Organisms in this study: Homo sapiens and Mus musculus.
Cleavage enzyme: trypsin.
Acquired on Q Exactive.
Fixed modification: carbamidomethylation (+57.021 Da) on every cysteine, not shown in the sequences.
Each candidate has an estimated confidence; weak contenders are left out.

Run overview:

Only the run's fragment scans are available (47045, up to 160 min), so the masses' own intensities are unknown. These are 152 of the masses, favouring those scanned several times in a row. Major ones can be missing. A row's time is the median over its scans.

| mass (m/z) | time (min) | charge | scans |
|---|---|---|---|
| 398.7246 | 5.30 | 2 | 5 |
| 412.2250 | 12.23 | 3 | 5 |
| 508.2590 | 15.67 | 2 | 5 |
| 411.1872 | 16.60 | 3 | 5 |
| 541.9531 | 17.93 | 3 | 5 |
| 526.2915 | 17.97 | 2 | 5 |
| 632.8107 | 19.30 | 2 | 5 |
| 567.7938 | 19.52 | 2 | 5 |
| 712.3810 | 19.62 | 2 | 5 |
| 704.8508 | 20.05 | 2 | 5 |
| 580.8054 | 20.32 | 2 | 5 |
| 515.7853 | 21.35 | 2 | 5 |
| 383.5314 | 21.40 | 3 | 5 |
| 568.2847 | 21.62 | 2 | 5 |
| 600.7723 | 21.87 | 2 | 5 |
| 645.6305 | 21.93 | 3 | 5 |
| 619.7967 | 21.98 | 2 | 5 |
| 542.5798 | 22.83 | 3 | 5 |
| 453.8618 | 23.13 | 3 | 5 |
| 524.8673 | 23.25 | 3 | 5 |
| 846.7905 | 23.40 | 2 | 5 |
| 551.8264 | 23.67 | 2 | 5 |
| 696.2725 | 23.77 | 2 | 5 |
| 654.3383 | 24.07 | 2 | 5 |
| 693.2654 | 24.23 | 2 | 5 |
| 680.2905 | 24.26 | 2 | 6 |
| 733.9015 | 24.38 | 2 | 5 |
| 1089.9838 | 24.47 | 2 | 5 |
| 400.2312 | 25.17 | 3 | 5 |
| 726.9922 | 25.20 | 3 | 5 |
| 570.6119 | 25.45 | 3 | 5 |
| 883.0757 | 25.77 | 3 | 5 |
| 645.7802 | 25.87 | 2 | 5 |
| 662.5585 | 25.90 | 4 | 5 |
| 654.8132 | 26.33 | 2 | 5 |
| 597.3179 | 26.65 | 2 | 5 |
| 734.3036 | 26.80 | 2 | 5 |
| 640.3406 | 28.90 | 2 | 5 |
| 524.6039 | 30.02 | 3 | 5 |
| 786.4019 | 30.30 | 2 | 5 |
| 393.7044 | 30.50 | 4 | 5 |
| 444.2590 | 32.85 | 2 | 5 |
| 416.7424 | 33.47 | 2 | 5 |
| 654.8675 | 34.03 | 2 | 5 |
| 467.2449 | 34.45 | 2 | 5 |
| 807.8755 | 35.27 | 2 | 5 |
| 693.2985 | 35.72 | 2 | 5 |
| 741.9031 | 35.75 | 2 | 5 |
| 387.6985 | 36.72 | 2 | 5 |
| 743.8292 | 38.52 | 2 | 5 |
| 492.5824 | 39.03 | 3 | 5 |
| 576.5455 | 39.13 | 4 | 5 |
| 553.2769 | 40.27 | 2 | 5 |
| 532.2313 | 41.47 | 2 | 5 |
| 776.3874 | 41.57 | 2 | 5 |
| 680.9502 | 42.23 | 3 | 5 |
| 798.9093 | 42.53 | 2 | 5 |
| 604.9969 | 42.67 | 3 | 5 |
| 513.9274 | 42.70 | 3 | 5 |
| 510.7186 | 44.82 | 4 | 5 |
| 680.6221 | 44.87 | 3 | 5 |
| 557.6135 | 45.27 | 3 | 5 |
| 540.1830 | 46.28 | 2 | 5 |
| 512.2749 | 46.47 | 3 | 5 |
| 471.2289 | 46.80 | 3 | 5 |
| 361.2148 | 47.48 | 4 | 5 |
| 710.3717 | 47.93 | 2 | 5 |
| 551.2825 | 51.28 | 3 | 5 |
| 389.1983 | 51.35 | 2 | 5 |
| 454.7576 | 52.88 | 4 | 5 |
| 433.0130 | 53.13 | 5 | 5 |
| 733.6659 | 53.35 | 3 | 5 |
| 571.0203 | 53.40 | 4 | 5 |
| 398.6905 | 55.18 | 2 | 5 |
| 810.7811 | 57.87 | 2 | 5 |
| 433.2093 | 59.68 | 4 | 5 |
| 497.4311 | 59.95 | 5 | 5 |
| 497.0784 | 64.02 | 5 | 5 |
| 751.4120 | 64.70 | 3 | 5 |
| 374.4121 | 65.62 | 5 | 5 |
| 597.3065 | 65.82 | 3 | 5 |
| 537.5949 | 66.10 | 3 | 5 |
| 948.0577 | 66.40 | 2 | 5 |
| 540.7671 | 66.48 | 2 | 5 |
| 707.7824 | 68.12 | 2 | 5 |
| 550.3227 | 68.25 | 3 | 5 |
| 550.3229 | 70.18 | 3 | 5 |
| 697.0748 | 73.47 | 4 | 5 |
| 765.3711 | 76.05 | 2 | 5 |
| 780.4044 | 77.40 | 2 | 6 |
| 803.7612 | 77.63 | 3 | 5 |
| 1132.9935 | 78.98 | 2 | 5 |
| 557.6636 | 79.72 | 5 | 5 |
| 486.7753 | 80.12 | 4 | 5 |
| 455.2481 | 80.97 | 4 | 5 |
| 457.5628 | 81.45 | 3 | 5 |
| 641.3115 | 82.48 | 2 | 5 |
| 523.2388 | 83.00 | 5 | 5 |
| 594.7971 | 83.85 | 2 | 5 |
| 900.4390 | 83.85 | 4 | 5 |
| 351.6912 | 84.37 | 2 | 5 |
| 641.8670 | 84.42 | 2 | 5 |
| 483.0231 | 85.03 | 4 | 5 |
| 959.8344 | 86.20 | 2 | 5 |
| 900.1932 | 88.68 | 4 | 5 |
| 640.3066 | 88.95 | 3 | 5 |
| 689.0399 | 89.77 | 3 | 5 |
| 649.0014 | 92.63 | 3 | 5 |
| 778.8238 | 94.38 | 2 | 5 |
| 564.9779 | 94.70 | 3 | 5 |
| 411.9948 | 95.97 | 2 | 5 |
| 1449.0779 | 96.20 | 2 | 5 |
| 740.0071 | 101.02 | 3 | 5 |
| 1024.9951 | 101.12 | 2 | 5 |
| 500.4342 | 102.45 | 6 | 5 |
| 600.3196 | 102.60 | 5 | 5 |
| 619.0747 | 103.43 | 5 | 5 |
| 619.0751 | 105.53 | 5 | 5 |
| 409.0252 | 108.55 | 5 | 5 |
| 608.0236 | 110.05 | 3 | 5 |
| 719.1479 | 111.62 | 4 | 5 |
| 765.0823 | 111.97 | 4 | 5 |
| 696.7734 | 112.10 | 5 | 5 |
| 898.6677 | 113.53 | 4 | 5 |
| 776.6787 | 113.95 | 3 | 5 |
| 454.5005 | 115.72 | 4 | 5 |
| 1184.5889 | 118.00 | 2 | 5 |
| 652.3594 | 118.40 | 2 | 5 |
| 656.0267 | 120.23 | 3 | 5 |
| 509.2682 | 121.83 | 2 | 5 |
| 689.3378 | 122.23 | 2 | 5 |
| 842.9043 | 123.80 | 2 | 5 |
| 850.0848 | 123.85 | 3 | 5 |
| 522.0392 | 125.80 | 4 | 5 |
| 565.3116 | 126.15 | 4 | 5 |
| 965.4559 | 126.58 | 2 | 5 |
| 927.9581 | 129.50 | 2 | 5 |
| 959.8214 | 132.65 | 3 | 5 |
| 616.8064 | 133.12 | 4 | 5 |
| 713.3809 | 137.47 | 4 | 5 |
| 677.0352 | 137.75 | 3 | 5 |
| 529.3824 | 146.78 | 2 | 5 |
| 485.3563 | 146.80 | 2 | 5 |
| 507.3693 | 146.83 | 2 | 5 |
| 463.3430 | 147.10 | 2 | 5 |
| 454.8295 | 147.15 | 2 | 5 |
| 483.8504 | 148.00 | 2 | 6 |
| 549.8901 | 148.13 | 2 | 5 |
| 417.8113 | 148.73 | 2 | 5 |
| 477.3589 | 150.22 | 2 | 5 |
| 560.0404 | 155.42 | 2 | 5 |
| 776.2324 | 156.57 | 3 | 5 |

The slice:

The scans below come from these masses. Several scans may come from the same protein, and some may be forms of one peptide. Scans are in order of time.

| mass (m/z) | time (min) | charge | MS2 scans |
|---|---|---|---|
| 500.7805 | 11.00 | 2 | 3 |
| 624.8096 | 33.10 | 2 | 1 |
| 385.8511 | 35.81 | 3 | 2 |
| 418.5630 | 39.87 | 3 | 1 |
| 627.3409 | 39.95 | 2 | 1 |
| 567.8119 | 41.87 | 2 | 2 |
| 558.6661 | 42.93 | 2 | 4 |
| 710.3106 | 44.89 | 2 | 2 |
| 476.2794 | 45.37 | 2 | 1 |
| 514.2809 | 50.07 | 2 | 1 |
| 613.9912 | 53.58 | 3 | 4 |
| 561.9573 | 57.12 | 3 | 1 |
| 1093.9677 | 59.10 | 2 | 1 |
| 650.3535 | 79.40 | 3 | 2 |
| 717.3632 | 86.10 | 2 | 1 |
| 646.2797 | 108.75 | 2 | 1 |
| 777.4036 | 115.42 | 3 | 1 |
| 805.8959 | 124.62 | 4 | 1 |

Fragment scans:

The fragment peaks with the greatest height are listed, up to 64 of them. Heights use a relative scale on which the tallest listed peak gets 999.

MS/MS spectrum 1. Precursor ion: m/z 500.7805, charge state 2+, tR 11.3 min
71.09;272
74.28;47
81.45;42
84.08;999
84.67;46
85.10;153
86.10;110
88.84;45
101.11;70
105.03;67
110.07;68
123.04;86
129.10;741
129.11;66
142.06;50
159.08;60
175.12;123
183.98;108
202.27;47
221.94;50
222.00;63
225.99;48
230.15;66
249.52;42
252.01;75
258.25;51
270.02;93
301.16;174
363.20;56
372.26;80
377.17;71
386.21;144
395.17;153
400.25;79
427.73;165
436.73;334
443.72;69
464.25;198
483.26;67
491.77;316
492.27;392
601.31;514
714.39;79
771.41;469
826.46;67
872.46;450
Interpretation: KTGIHTSTR
Assignment confidence: 0.99
Protein: U4/U6 small nuclear ribonucleoprotein Prp3 (PRPF3, O43395)
Fragment assignments: 175.12 -> y1 +R, 363.20 -> y3 +ST, 464.25 -> y4 +T, 601.31 -> y5 +H, 301.16 -> y5 2+, 714.39 -> y6 +I, 771.41 -> y7 +G, 386.21 -> y7 2+, 872.46 -> y8 +T, 436.73 -> y8 2+, 230.15 -> b2 +KT, 400.25 -> b4 +GI, 427.73 -> y8-H2O 2+, 101.11 -> a1, 372.26 -> a4, 491.77 -> precursor-H2O 2+, 492.27 -> precursor-NH3 2+, 159.08 -> internal-TG, 84.08 -> immonium K-NH3, 86.10 -> immonium L/I, 110.07 -> immonium H

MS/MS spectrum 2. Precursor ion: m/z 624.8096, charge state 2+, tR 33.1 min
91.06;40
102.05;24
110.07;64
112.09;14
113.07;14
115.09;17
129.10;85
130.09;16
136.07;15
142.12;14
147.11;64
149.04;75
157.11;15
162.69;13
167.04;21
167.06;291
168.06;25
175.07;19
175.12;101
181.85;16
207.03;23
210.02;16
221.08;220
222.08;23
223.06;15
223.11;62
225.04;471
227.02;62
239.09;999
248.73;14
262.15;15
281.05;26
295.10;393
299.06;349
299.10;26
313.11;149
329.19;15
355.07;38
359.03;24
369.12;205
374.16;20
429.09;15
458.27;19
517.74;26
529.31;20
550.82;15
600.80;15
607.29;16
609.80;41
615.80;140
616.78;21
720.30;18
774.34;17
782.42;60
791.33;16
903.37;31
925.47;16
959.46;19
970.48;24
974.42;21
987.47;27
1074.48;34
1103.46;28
Interpretation: SSSGMGGRAPVSR
Assignment confidence: 0.90
Protein: RNA-binding motif protein, X chromosome (RBMX, P38159)
Fragment assignments: 175.12 -> y1 +R, 262.15 -> y2 +S, 458.27 -> y4 +PV, 529.31 -> y5 +A, 175.07 -> b2 +SS, 720.30 -> b8, 791.33 -> b9 +A, 987.47 -> b11 +PV, 1074.48 -> b12 +S, 157.11 -> y1-H2O, 782.42 -> y8-NH3, 970.48 -> y10-NH3, 959.46 -> a11, 615.80 -> precursor-H2O 2+, 112.09 -> immonium R-NH3

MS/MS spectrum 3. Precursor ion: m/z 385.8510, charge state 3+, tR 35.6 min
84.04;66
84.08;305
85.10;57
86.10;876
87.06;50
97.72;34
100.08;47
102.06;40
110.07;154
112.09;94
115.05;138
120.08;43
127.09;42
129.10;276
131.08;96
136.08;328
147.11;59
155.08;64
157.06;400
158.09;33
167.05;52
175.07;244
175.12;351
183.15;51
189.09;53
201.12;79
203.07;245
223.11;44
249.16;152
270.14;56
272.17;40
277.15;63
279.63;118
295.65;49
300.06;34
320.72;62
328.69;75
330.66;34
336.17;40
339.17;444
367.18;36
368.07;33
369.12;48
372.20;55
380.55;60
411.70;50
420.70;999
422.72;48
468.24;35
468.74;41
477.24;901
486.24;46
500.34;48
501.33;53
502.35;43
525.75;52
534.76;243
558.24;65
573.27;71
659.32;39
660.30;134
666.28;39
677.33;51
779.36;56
Interpretation: SDLYSSGRDR
Assignment confidence: 0.99
Protein: RNA-binding motif protein, X chromosome (RBMX, P38159) (or a close relative)
Fragment assignments: 175.12 -> y1 +R, 295.65 -> y5 2+, 677.33 -> y6 +S, 339.17 -> y6 2+, 420.70 -> y7 2+ +Y, 477.24 -> y8 2+ +L, 534.76 -> y9 2+ +D, 203.07 -> b2 +SD, 158.09 -> y1-NH3, 486.24 -> y4-NH3, 573.27 -> y5-NH3, 659.32 -> y6-H2O, 660.30 -> y6-NH3, 330.66 -> y6-NH3 2+, 411.70 -> y7-H2O 2+, 468.24 -> y8-H2O 2+, 525.75 -> y9-H2O 2+, 175.07 -> a2, 86.10 -> immonium L/I, 112.09 -> immonium R-NH3, 136.08 -> immonium Y, 468.74 -> y8-H2O 2+ isotope

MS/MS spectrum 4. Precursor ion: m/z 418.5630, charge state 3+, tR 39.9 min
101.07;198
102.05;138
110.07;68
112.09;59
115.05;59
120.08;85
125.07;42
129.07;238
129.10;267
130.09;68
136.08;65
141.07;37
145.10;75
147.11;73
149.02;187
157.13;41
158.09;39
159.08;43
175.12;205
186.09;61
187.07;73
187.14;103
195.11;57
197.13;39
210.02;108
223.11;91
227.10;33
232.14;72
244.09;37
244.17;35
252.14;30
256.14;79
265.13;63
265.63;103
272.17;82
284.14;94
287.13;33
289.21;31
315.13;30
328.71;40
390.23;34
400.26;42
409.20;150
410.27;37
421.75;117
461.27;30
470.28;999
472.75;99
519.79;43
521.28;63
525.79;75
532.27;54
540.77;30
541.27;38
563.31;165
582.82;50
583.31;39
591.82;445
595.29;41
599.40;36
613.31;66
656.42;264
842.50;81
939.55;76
Interpretation: AGGEPWGAKKPR
Assignment confidence: 0.99
Protein: Cell cycle and apoptosis regulator protein 2 (CCAR2, Q8N163)
Fragment assignments: 175.12 -> y1 +R, 272.17 -> y2 +P, 400.26 -> y3 +K, 599.40 -> y5 +AK, 656.42 -> y6 +G, 328.71 -> y6 2+, 842.50 -> y7 +W, 421.75 -> y7 2+, 939.55 -> y8 +P, 470.28 -> y8 2+, 563.31 -> y10 2+ +GE, 591.82 -> y11 2+ +G, 129.07 -> b2 +AG, 186.09 -> b3 +G, 315.13 -> b4 +E, 525.79 -> y9-H2O 2+, 582.82 -> y11-H2O 2+, 583.31 -> y11-NH3 2+, 101.07 -> a2, 158.09 -> a3, 287.13 -> a4, 115.05 -> internal-GG, 159.08 -> internal-GE-CO, 187.07 -> internal-GE, 227.10 -> internal-EP, 244.09 -> internal-GGE, 256.14 -> internal-PW-CO, 284.14 -> internal-PW, 102.05 -> immonium E, 112.09 -> immonium R-NH3

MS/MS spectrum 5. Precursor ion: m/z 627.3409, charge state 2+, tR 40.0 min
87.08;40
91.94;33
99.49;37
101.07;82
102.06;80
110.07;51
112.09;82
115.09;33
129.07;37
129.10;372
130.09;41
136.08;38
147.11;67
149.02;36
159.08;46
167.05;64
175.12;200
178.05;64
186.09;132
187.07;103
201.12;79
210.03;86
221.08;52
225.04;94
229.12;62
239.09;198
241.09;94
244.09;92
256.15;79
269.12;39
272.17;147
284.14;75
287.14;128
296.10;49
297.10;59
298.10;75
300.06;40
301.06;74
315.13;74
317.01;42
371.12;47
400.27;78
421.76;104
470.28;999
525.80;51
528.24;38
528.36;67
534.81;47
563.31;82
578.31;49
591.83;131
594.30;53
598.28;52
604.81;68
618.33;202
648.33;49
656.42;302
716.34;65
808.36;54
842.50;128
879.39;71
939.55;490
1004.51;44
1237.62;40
The same neutral mass as scan 4, at another charge and at about the same time. Recurring here: scan 4's y3, y6, y7, y7 2+, y8, y8 2+, y10 2+ and y11 2+.
Interpretation: AGGEPWGAKKPR
Assignment confidence: 0.99
Protein: Cell cycle and apoptosis regulator protein 2 (CCAR2, Q8N163)
Fragment assignments: 175.12 -> y1 +R, 272.17 -> y2 +P, 400.27 -> y3 +K, 528.36 -> y4 +K, 656.42 -> y6 +GA, 842.50 -> y7 +W, 421.76 -> y7 2+, 939.55 -> y8 +P, 470.28 -> y8 2+, 534.81 -> y9 2+ +E, 563.31 -> y10 2+ +G, 591.83 -> y11 2+ +G, 129.07 -> b2 +AG, 186.09 -> b3 +G, 315.13 -> b4 +E, 525.80 -> y9-H2O 2+, 101.07 -> a2, 287.14 -> a4, 618.33 -> precursor-H2O 2+, 159.08 -> internal-GE-CO, 187.07 -> internal-GE, 244.09 -> internal-GGE, 256.15 -> internal-PW-CO, 284.14 -> internal-PW, 102.06 -> immonium E, 112.09 -> immonium R-NH3

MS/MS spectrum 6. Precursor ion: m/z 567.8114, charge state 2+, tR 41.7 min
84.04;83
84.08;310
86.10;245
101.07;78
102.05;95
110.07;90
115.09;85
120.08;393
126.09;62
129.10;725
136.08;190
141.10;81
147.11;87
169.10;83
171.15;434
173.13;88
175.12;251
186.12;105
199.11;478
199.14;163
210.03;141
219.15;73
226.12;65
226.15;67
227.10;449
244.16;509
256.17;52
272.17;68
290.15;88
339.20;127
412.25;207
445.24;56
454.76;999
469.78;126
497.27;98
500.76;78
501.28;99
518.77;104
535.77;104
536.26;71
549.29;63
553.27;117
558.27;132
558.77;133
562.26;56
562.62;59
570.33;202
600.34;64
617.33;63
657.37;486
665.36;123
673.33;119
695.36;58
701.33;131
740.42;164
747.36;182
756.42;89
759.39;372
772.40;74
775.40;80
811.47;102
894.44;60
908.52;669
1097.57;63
Interpretation: PEPAK[Acetyl]SAPAPK
Assignment confidence: 0.99
Protein: Histone H2B type 1-J (H2BC11, P06899) (or a close relative)
Fragment assignments: 147.11 -> y1 +K, 244.16 -> y2 +P, 412.25 -> y4 +PA, 570.33 -> y6 +SA, 740.42 -> y7 +K[Acetyl], 811.47 -> y8 +A, 908.52 -> y9 +P, 454.76 -> y9 2+, 227.10 -> b2 +PE, 129.10 -> y1-H2O, 226.15 -> y2-H2O, 199.11 -> a2, 339.20 -> internal-PAK[Acetyl], 497.27 -> internal-PAK[Acetyl]SA, 84.04 -> immonium E-H2O, 84.08 -> immonium K-NH3, 102.05 -> immonium E, 126.09 -> immonium K(ac)-NH3

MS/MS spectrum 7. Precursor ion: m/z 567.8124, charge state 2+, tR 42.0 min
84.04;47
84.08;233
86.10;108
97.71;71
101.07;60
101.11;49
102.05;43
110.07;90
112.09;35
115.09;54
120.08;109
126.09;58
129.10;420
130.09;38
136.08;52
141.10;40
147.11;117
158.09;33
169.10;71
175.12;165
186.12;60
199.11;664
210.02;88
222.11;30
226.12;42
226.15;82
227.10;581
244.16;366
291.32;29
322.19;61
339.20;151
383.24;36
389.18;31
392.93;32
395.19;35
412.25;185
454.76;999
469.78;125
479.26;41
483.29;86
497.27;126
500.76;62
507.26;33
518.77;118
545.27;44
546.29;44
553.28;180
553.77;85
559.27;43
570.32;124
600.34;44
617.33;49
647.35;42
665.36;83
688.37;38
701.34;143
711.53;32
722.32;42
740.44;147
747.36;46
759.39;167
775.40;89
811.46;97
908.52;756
Same precursor as scan 6 and at about the same time. The peaks in common include scan 6's b2, y1, y2, y4, y6, y8, y9 and y9 2+.
Interpretation: PEPAK[Acetyl]SAPAPK
Assignment confidence: 0.99
Protein: Histone H2B type 1-J (H2BC11, P06899) (or a close relative)
Fragment assignments: 147.11 -> y1 +K, 244.16 -> y2 +P, 412.25 -> y4 +PA, 483.29 -> y5 +A, 570.32 -> y6 +S, 811.46 -> y8 +AK[Acetyl], 908.52 -> y9 +P, 454.76 -> y9 2+, 227.10 -> b2 +PE, 395.19 -> b4 +PA, 129.10 -> y1-H2O, 130.09 -> y1-NH3, 226.15 -> y2-H2O, 199.11 -> a2, 141.10 -> internal-PA-CO, 169.10 -> internal-PA, 339.20 -> internal-PAK[Acetyl], 497.27 -> internal-PAK[Acetyl]SA, 84.04 -> immonium E-H2O, 84.08 -> immonium K-NH3, 101.11 -> immonium K, 102.05 -> immonium E, 126.09 -> immonium K(ac)-NH3

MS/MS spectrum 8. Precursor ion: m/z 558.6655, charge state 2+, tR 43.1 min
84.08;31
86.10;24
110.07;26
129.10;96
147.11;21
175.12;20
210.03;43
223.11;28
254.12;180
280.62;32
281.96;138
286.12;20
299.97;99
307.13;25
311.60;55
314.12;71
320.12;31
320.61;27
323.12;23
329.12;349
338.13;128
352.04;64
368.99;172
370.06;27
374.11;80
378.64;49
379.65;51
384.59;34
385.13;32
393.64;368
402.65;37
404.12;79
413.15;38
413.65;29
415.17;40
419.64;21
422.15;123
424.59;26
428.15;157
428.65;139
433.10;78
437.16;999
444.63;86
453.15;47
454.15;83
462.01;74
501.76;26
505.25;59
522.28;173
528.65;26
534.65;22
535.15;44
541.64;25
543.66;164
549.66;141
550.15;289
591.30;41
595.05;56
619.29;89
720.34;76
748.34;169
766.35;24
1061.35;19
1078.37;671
Interpretation: not identified

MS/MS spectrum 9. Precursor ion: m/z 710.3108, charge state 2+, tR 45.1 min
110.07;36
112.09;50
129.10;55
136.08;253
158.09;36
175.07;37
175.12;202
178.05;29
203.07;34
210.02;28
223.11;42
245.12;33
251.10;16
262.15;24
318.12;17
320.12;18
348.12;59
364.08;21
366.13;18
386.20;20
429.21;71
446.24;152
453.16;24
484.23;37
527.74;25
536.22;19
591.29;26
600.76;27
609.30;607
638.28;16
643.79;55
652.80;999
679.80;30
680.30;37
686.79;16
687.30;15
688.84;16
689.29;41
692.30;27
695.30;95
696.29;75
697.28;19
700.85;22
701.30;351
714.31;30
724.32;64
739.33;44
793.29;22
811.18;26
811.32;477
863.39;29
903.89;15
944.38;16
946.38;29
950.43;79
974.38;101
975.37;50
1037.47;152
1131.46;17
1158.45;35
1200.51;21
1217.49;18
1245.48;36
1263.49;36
Interpretation: DSYSSRDYPSSR
Assignment confidence: 0.99
Protein: RNA-binding motif protein, X chromosome (RBMX, P38159) (or a close relative)
Fragment assignments: 175.12 -> y1 +R, 262.15 -> y2 +S, 446.24 -> y4 +PS, 609.30 -> y5 +Y, 724.32 -> y6 +D, 484.23 -> y8 2+ +SR, 527.74 -> y9 2+ +S, 652.80 -> y11 2+ +SY, 203.07 -> b2 +DS, 366.13 -> b3 +Y, 453.16 -> b4 +S, 696.29 -> b6 +SR, 811.32 -> b7 +D, 974.38 -> b8 +Y, 536.22 -> b9 2+ +P, 1158.45 -> b10 +S, 1245.48 -> b11 +S, 158.09 -> y1-NH3, 245.12 -> y2-NH3, 429.21 -> y4-NH3, 591.29 -> y5-H2O, 863.39 -> y7-NH3, 950.43 -> y8-NH3, 1037.47 -> y9-NH3, 1200.51 -> y10-NH3, 600.76 -> y10-NH3 2+, 643.79 -> y11-H2O 2+, 348.12 -> b3-H2O, 175.07 -> a2, 701.30 -> precursor-H2O 2+, 223.11 -> internal-SY-CO, 251.10 -> internal-SY, 112.09 -> immonium R-NH3, 136.08 -> immonium Y

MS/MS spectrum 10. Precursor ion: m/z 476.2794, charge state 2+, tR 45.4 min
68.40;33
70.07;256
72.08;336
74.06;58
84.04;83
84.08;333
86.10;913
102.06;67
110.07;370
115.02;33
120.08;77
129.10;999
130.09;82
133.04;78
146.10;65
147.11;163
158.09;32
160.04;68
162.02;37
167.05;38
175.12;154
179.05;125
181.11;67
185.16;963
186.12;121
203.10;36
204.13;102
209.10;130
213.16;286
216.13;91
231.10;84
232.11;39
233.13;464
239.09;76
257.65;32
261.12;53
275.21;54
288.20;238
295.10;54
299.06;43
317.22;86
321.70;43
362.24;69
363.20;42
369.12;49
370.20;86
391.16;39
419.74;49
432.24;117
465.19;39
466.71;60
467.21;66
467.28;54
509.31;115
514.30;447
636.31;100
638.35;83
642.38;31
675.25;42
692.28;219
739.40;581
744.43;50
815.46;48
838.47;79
Interpretation: LVTEFSKK
Assignment confidence: 0.99
Protein: RNA-binding protein NOB1 (NOB1, Q9ULX3)
Fragment assignments: 147.11 -> y1 +K, 275.21 -> y2 +K, 362.24 -> y3 +S, 509.31 -> y4 +F, 638.35 -> y5 +E, 739.40 -> y6 +T, 370.20 -> y6 2+, 838.47 -> y7 +V, 419.74 -> y7 2+, 213.16 -> b2 +LV, 129.10 -> y1-H2O, 130.09 -> y1-NH3, 185.16 -> a2, 203.10 -> internal-TE-CO, 216.13 -> internal-SK, 231.10 -> internal-TE, 363.20 -> internal-FSK, 465.19 -> internal-TEFS, 72.08 -> immonium V, 74.06 -> immonium T, 84.04 -> immonium E-H2O, 84.08 -> immonium K-NH3, 86.10 -> immonium L/I, 102.06 -> immonium E, 120.08 -> immonium F

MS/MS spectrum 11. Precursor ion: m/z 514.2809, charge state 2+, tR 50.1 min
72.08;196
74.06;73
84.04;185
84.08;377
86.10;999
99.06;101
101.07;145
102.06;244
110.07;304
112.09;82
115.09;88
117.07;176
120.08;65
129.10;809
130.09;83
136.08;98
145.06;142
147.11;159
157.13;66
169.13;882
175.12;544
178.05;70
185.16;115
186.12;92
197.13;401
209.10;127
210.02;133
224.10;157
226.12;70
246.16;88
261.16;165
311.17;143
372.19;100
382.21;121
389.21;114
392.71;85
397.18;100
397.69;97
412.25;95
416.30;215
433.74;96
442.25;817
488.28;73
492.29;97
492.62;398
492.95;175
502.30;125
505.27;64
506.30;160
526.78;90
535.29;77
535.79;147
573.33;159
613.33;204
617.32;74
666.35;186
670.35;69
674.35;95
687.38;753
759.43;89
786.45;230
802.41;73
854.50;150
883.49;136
Interpretation: GSPVNALQNK
Assignment confidence: 0.99
Protein: THO complex subunit 2 (THOC2, Q8NI27)
Fragment assignments: 147.11 -> y1 +K, 261.16 -> y2 +N, 389.21 -> y3 +Q, 502.30 -> y4 +L, 573.33 -> y5 +A, 687.38 -> y6 +N, 786.45 -> y7 +V, 883.49 -> y8 +P, 442.25 -> y8 2+, 145.06 -> b2 +GS, 129.10 -> y1-H2O, 130.09 -> y1-NH3, 372.19 -> y3-NH3, 670.35 -> y6-NH3, 433.74 -> y8-NH3 2+, 224.10 -> b3-H2O, 117.07 -> a2, 505.27 -> precursor-H2O 2+, 311.17 -> internal-PVN, 382.21 -> internal-PVNA, 72.08 -> immonium V, 84.04 -> immonium Q-NH3, 84.08 -> immonium K-NH3, 86.10 -> immonium L/I, 101.07 -> immonium Q

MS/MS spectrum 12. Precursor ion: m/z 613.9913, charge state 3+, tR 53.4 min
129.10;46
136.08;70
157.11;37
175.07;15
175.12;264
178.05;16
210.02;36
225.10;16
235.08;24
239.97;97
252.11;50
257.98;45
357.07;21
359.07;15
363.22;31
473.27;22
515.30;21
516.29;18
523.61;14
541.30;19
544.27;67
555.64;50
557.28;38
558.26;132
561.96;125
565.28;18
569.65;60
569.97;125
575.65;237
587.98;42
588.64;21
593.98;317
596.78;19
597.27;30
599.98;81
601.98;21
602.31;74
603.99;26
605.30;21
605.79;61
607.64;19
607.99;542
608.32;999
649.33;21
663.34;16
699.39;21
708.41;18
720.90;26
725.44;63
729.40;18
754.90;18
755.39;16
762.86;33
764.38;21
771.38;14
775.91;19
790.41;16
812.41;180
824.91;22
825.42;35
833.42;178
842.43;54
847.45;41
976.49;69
Interpretation: DSYGGPPRREPLPSRR
Assignment confidence: 0.60
Protein: RNA-binding motif protein, X chromosome (RBMX, P38159) (or a close relative), if the peptide is right
Fragment assignments: 175.12 -> y1 +R, 515.30 -> y4 +PSR, 725.44 -> y6 +PL, 363.22 -> y6 2+, 575.65 -> y15 3+, 558.26 -> b10 2+, 833.42 -> b15 2+, 157.11 -> y1-H2O, 729.40 -> y13-NH3 2+, 824.91 -> b15-NH3 2+, 175.07 -> a2, 607.99 -> precursor-H2O 3+, 608.32 -> precursor-NH3 3+, 136.08 -> immonium Y, 825.42 -> b15-NH3 2+ isotope

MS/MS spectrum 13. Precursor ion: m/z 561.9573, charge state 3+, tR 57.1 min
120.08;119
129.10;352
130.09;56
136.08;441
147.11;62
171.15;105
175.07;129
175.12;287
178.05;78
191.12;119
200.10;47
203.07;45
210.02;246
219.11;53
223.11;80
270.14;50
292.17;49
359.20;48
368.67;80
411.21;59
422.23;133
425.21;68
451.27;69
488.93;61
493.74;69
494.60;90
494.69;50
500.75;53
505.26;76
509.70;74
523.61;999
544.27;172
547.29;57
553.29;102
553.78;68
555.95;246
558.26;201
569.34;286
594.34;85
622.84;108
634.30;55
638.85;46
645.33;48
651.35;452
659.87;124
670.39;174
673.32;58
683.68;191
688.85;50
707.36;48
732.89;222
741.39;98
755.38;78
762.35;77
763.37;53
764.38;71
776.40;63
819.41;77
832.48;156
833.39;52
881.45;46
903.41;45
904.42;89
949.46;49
Interpretation: DSYGGPPRREPLPSR
Assignment confidence: 0.90
Protein: RNA-binding motif protein, X chromosome (RBMX, P38159) (or a close relative)
Fragment assignments: 175.12 -> y1 +R, 359.20 -> y3 +PS, 569.34 -> y5 +PL, 659.87 -> y12 2+, 494.60 -> y13 3+ +Y, 523.61 -> y14 3+ +S, 203.07 -> b2 +DS, 493.74 -> b9 2+, 558.26 -> b10 2+ +E, 755.38 -> b14 2+, 594.34 -> y10-NH3 2+, 622.84 -> y11-NH3 2+, 651.35 -> y12-NH3 2+, 732.89 -> y13-NH3 2+, 776.40 -> y14-NH3 2+, 175.07 -> a2, 555.95 -> precursor-H2O 3+, 136.08 -> immonium Y

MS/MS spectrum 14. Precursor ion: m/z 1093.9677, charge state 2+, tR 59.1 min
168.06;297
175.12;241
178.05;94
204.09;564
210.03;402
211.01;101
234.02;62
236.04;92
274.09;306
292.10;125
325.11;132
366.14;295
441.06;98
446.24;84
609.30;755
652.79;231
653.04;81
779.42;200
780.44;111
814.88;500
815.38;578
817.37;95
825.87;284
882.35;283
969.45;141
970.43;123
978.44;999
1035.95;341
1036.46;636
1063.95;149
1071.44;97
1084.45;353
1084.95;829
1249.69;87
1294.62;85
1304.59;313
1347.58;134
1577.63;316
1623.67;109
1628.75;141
Interpretation: DDGYSTKDSYSSRDYPSSR at M+1
Assignment confidence: 0.90
Protein: RNA-binding motif protein, X chromosome (RBMX, P38159) (or a close relative)
Fragment assignments: 175.12 -> y1 +R, 446.24 -> y4 +PSS, 609.30 -> y5 +Y, 1304.59 -> y11, 652.79 -> y11 2+, 978.44 -> y17 2+, 1035.95 -> y18 2+ +D, 882.35 -> b8, 1577.63 -> b14, 1084.45 -> precursor-H2O 2+, 1084.95 -> precursor-NH3 2+, 1036.46 -> y18 2+ isotope

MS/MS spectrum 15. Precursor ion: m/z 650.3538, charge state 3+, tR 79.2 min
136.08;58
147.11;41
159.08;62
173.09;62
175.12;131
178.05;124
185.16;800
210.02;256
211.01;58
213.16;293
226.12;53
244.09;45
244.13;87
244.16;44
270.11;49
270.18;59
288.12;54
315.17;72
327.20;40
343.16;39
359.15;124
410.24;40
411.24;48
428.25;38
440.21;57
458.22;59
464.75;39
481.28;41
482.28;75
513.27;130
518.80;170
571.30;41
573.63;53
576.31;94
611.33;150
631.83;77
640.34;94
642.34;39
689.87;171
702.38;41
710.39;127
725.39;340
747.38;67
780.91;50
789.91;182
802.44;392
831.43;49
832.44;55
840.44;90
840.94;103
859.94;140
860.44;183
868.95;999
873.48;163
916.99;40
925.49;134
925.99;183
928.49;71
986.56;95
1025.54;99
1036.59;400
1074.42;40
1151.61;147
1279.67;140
Interpretation: VLGTEAVQDPTKVEAHVR
Assignment confidence: 0.99
Protein: U4/U6 small nuclear ribonucleoprotein Prp3 (PRPF3, O43395)
Fragment assignments: 175.12 -> y1 +R, 411.24 -> y3 +HV, 482.28 -> y4 +A, 611.33 -> y5 +E, 710.39 -> y6 +V, 1036.59 -> y9 +PTK, 518.80 -> y9 2+, 1151.61 -> y10 +D, 576.31 -> y10 2+, 1279.67 -> y11 +Q, 640.34 -> y11 2+, 689.87 -> y12 2+ +V, 725.39 -> y13 2+ +A, 789.91 -> y14 2+ +E, 840.44 -> y15 2+ +T, 868.95 -> y16 2+ +G, 925.49 -> y17 2+ +L, 213.16 -> b2 +VL, 270.18 -> b3 +G, 631.83 -> y11-NH3 2+, 780.91 -> y14-H2O 2+, 831.43 -> y15-H2O 2+, 859.94 -> y16-H2O 2+, 860.44 -> y16-NH3 2+, 185.16 -> a2, 159.08 -> internal-GT, 244.09 -> internal-QD, 270.11 -> internal-GTE-H2O, 288.12 -> internal-GTE, 327.20 -> internal-PTK, 343.16 -> internal-VQD, 359.15 -> internal-GTEA, 428.25 -> internal-KVEA, 440.21 -> internal-VQDP, 840.94 -> y15 2+ isotope, 925.99 -> y17 2+ isotope

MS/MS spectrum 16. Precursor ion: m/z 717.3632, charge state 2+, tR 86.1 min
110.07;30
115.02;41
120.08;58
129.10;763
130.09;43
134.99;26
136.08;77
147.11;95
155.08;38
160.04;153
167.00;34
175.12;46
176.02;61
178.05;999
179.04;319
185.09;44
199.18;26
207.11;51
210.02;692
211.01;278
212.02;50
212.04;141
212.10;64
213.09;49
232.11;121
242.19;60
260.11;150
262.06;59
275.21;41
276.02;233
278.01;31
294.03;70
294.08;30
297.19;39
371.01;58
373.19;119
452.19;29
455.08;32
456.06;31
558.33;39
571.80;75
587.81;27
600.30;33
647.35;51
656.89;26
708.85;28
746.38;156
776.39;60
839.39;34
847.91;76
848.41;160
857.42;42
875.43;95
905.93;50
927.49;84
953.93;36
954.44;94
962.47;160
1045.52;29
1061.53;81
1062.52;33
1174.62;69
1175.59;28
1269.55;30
Interpretation: CVLVWEGTAKDR
Assignment confidence: 0.90
Protein: U4/U6 small nuclear ribonucleoprotein Prp3 (PRPF3, O43395)
Fragment assignments: 175.12 -> y1 +R, 647.35 -> y6, 776.39 -> y7 +E, 962.47 -> y8 +W, 1061.53 -> y9 +V, 1174.62 -> y10 +L, 587.81 -> y10 2+, 260.11 -> b2 +CV, 373.19 -> b3 +L, 232.11 -> a2, 708.85 -> precursor-NH3 2+

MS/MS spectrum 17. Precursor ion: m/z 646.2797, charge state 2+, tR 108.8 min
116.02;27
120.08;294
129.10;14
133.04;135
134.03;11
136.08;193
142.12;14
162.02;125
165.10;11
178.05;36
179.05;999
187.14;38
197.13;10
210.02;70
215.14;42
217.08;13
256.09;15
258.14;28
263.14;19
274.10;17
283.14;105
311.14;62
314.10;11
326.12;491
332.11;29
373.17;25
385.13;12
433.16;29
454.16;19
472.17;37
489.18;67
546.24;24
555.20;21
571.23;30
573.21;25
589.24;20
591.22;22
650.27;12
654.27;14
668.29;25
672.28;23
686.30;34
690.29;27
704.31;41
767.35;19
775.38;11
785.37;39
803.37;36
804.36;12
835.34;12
Interpretation: LTSEDSAVYFC
Assignment confidence: 0.99
Protein: MAb 31C6 heavy chain (HC, A0A0B6VMB2, Mus musculus) (or a close relative)
Fragment assignments: 179.05 -> y1 +C, 326.12 -> y2 +F, 489.18 -> y3 +Y, 215.14 -> b2 +LT, 546.24 -> b5 +SED, 704.31 -> b7 +SA, 803.37 -> b8 +V, 197.13 -> b2-H2O, 686.30 -> b7-H2O, 785.37 -> b8-H2O, 187.14 -> a2, 775.38 -> a8, 217.08 -> internal-SE, 256.09 -> internal-DSA-H2O, 258.14 -> internal-SAV, 263.14 -> internal-VY, 274.10 -> internal-DSA, 283.14 -> internal-YF-CO, 311.14 -> internal-YF, 314.10 -> internal-SED-H2O, 332.11 -> internal-SED, 373.17 -> internal-DSAV, 433.16 -> internal-TSED, 120.08 -> immonium F, 133.04 -> immonium C(cam), 136.08 -> immonium Y

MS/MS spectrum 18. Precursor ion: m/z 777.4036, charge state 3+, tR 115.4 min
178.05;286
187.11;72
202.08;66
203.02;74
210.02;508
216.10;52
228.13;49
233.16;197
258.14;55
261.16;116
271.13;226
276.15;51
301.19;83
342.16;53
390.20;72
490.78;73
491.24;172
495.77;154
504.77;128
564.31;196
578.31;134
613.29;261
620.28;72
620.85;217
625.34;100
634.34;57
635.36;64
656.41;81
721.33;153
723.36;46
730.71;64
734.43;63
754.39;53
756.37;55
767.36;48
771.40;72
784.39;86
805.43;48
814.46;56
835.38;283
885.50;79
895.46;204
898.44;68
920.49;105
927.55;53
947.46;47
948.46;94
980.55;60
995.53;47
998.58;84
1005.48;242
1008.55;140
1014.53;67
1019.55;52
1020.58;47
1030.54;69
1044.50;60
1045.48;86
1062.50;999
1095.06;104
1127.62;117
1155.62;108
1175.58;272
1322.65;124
Interpretation: [Acetyl]-VEADRPGKLFIGGLNTETNEK
Assignment confidence: 0.99
Protein: RNA-binding motif protein, X chromosome (RBMX, P38159) (or a close relative)
Fragment assignments: 276.15 -> y2 +EK, 390.20 -> y3 +N, 491.24 -> y4 +T, 620.28 -> y5 +E, 721.33 -> y6 +T, 835.38 -> y7 +N, 948.46 -> y8 +L, 1005.48 -> y9 +G, 1062.50 -> y10 +G, 1175.58 -> y11 +I, 1322.65 -> y12 +F, 1030.54 -> y19 2+, 1095.06 -> y20 2+ +E, 271.13 -> b2 +[Acetyl]-VE, 342.16 -> b3 +A, 613.29 -> b5 +DR, 767.36 -> b7 +PG, 895.46 -> b8 +K, 1008.55 -> b9 +L, 504.77 -> b9 2+, 1155.62 -> b10 +F, 578.31 -> b10 2+, 805.43 -> b15 2+, 258.14 -> y2-H2O, 1045.48 -> y10-NH3, 495.77 -> b9-H2O 2+, 980.55 -> a9, 1127.62 -> a10, 771.40 -> precursor-H2O 3+, 216.10 -> internal-NT, 228.13 -> internal-LN, 233.16 -> internal-LF-CO, 261.16 -> internal-LF, 656.41 -> internal-PGKLFI

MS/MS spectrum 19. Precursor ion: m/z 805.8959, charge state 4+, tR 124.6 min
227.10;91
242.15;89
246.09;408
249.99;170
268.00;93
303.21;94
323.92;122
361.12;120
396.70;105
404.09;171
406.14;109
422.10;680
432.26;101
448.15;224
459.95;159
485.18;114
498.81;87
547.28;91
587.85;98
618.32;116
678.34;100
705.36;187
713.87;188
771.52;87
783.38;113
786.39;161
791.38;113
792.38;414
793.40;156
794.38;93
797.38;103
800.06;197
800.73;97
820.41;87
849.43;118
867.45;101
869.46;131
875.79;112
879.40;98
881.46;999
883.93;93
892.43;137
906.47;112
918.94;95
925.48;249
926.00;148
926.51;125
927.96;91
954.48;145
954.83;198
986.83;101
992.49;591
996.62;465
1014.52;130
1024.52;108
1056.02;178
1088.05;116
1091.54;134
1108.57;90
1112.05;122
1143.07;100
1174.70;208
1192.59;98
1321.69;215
Interpretation: NMDSMPELQKLQQLKDETGELSSADEKR
Assignment confidence: 0.90
Protein: Regulator of nonsense transcripts 1 (UPF1, Q92900)
Fragment assignments: 303.21 -> y2 +KR, 432.26 -> y3 +E, 547.28 -> y4 +D, 618.32 -> y5 +A, 705.36 -> y6 +S, 792.38 -> y7 +S, 396.70 -> y7 2+, 1091.54 -> y10 +GEL, 1192.59 -> y11 +T, 1088.05 -> y19 2+, 1321.69 -> y23 2+, 881.46 -> y23 3+, 992.49 -> y26 3+ +DSM, 246.09 -> b2 +NM, 361.12 -> b3 +D, 448.15 -> b4 +S, 820.41 -> b14-NH3 2+

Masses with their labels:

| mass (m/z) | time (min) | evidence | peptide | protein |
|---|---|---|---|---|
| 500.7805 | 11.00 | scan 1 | KTGIHTSTR | PRPF3 |
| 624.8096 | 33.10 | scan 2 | SSSGMGGRAPVSR | RBMX |
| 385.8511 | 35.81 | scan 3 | SDLYSSGRDR | RBMX (or a close relative) |
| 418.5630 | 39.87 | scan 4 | AGGEPWGAKKPR | CCAR2 |
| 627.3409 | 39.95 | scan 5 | AGGEPWGAKKPR | CCAR2 |
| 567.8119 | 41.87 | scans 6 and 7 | PEPAK[Acetyl]SAPAPK | H2BC11 (or a close relative) |
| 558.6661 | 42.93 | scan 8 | unknown | - |
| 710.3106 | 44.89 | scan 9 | DSYSSRDYPSSR | RBMX (or a close relative) |
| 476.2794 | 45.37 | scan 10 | LVTEFSKK | NOB1 |
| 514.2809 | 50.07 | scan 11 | GSPVNALQNK | THOC2 |
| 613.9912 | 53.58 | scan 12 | DSYGGPPRREPLPSRR (uncertain) | RBMX (or a close relative), if the peptide is right |
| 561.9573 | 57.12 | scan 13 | DSYGGPPRREPLPSR | RBMX (or a close relative) |
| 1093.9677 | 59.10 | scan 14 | DDGYSTKDSYSSRDYPSSR at M+1 | RBMX (or a close relative) |
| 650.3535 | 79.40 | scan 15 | VLGTEAVQDPTKVEAHVR | PRPF3 |
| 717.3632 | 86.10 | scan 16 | CVLVWEGTAKDR | PRPF3 |
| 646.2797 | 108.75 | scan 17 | LTSEDSAVYFC | MAb 31C6 heavy chain (A0A0B6VMB2) (or a close relative) |
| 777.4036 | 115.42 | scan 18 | [Acetyl]-VEADRPGKLFIGGLNTETNEK | RBMX (or a close relative) |
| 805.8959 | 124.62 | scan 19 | NMDSMPELQKLQQLKDETGELSSADEKR | UPF1 |

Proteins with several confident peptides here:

- Scans 1, 15 and 16: 3 peptides of U4/U6 small nuclear ribonucleoprotein Prp3 (PRPF3, O43395). These scans cover residues 361-369, 484-501 and 630-641 of its 683 residues.
- Scans 2, 3, 9, 13, 14 and 18: 6 peptides of RNA-binding motif protein, X chromosome (RBMX, P38159). These scans cover residues 2-22, 173-185, 188-202, 211-229 and 332-341 of its 391 residues. 5 of the peptides could also come from a close relative. Scan 12 may belong here too.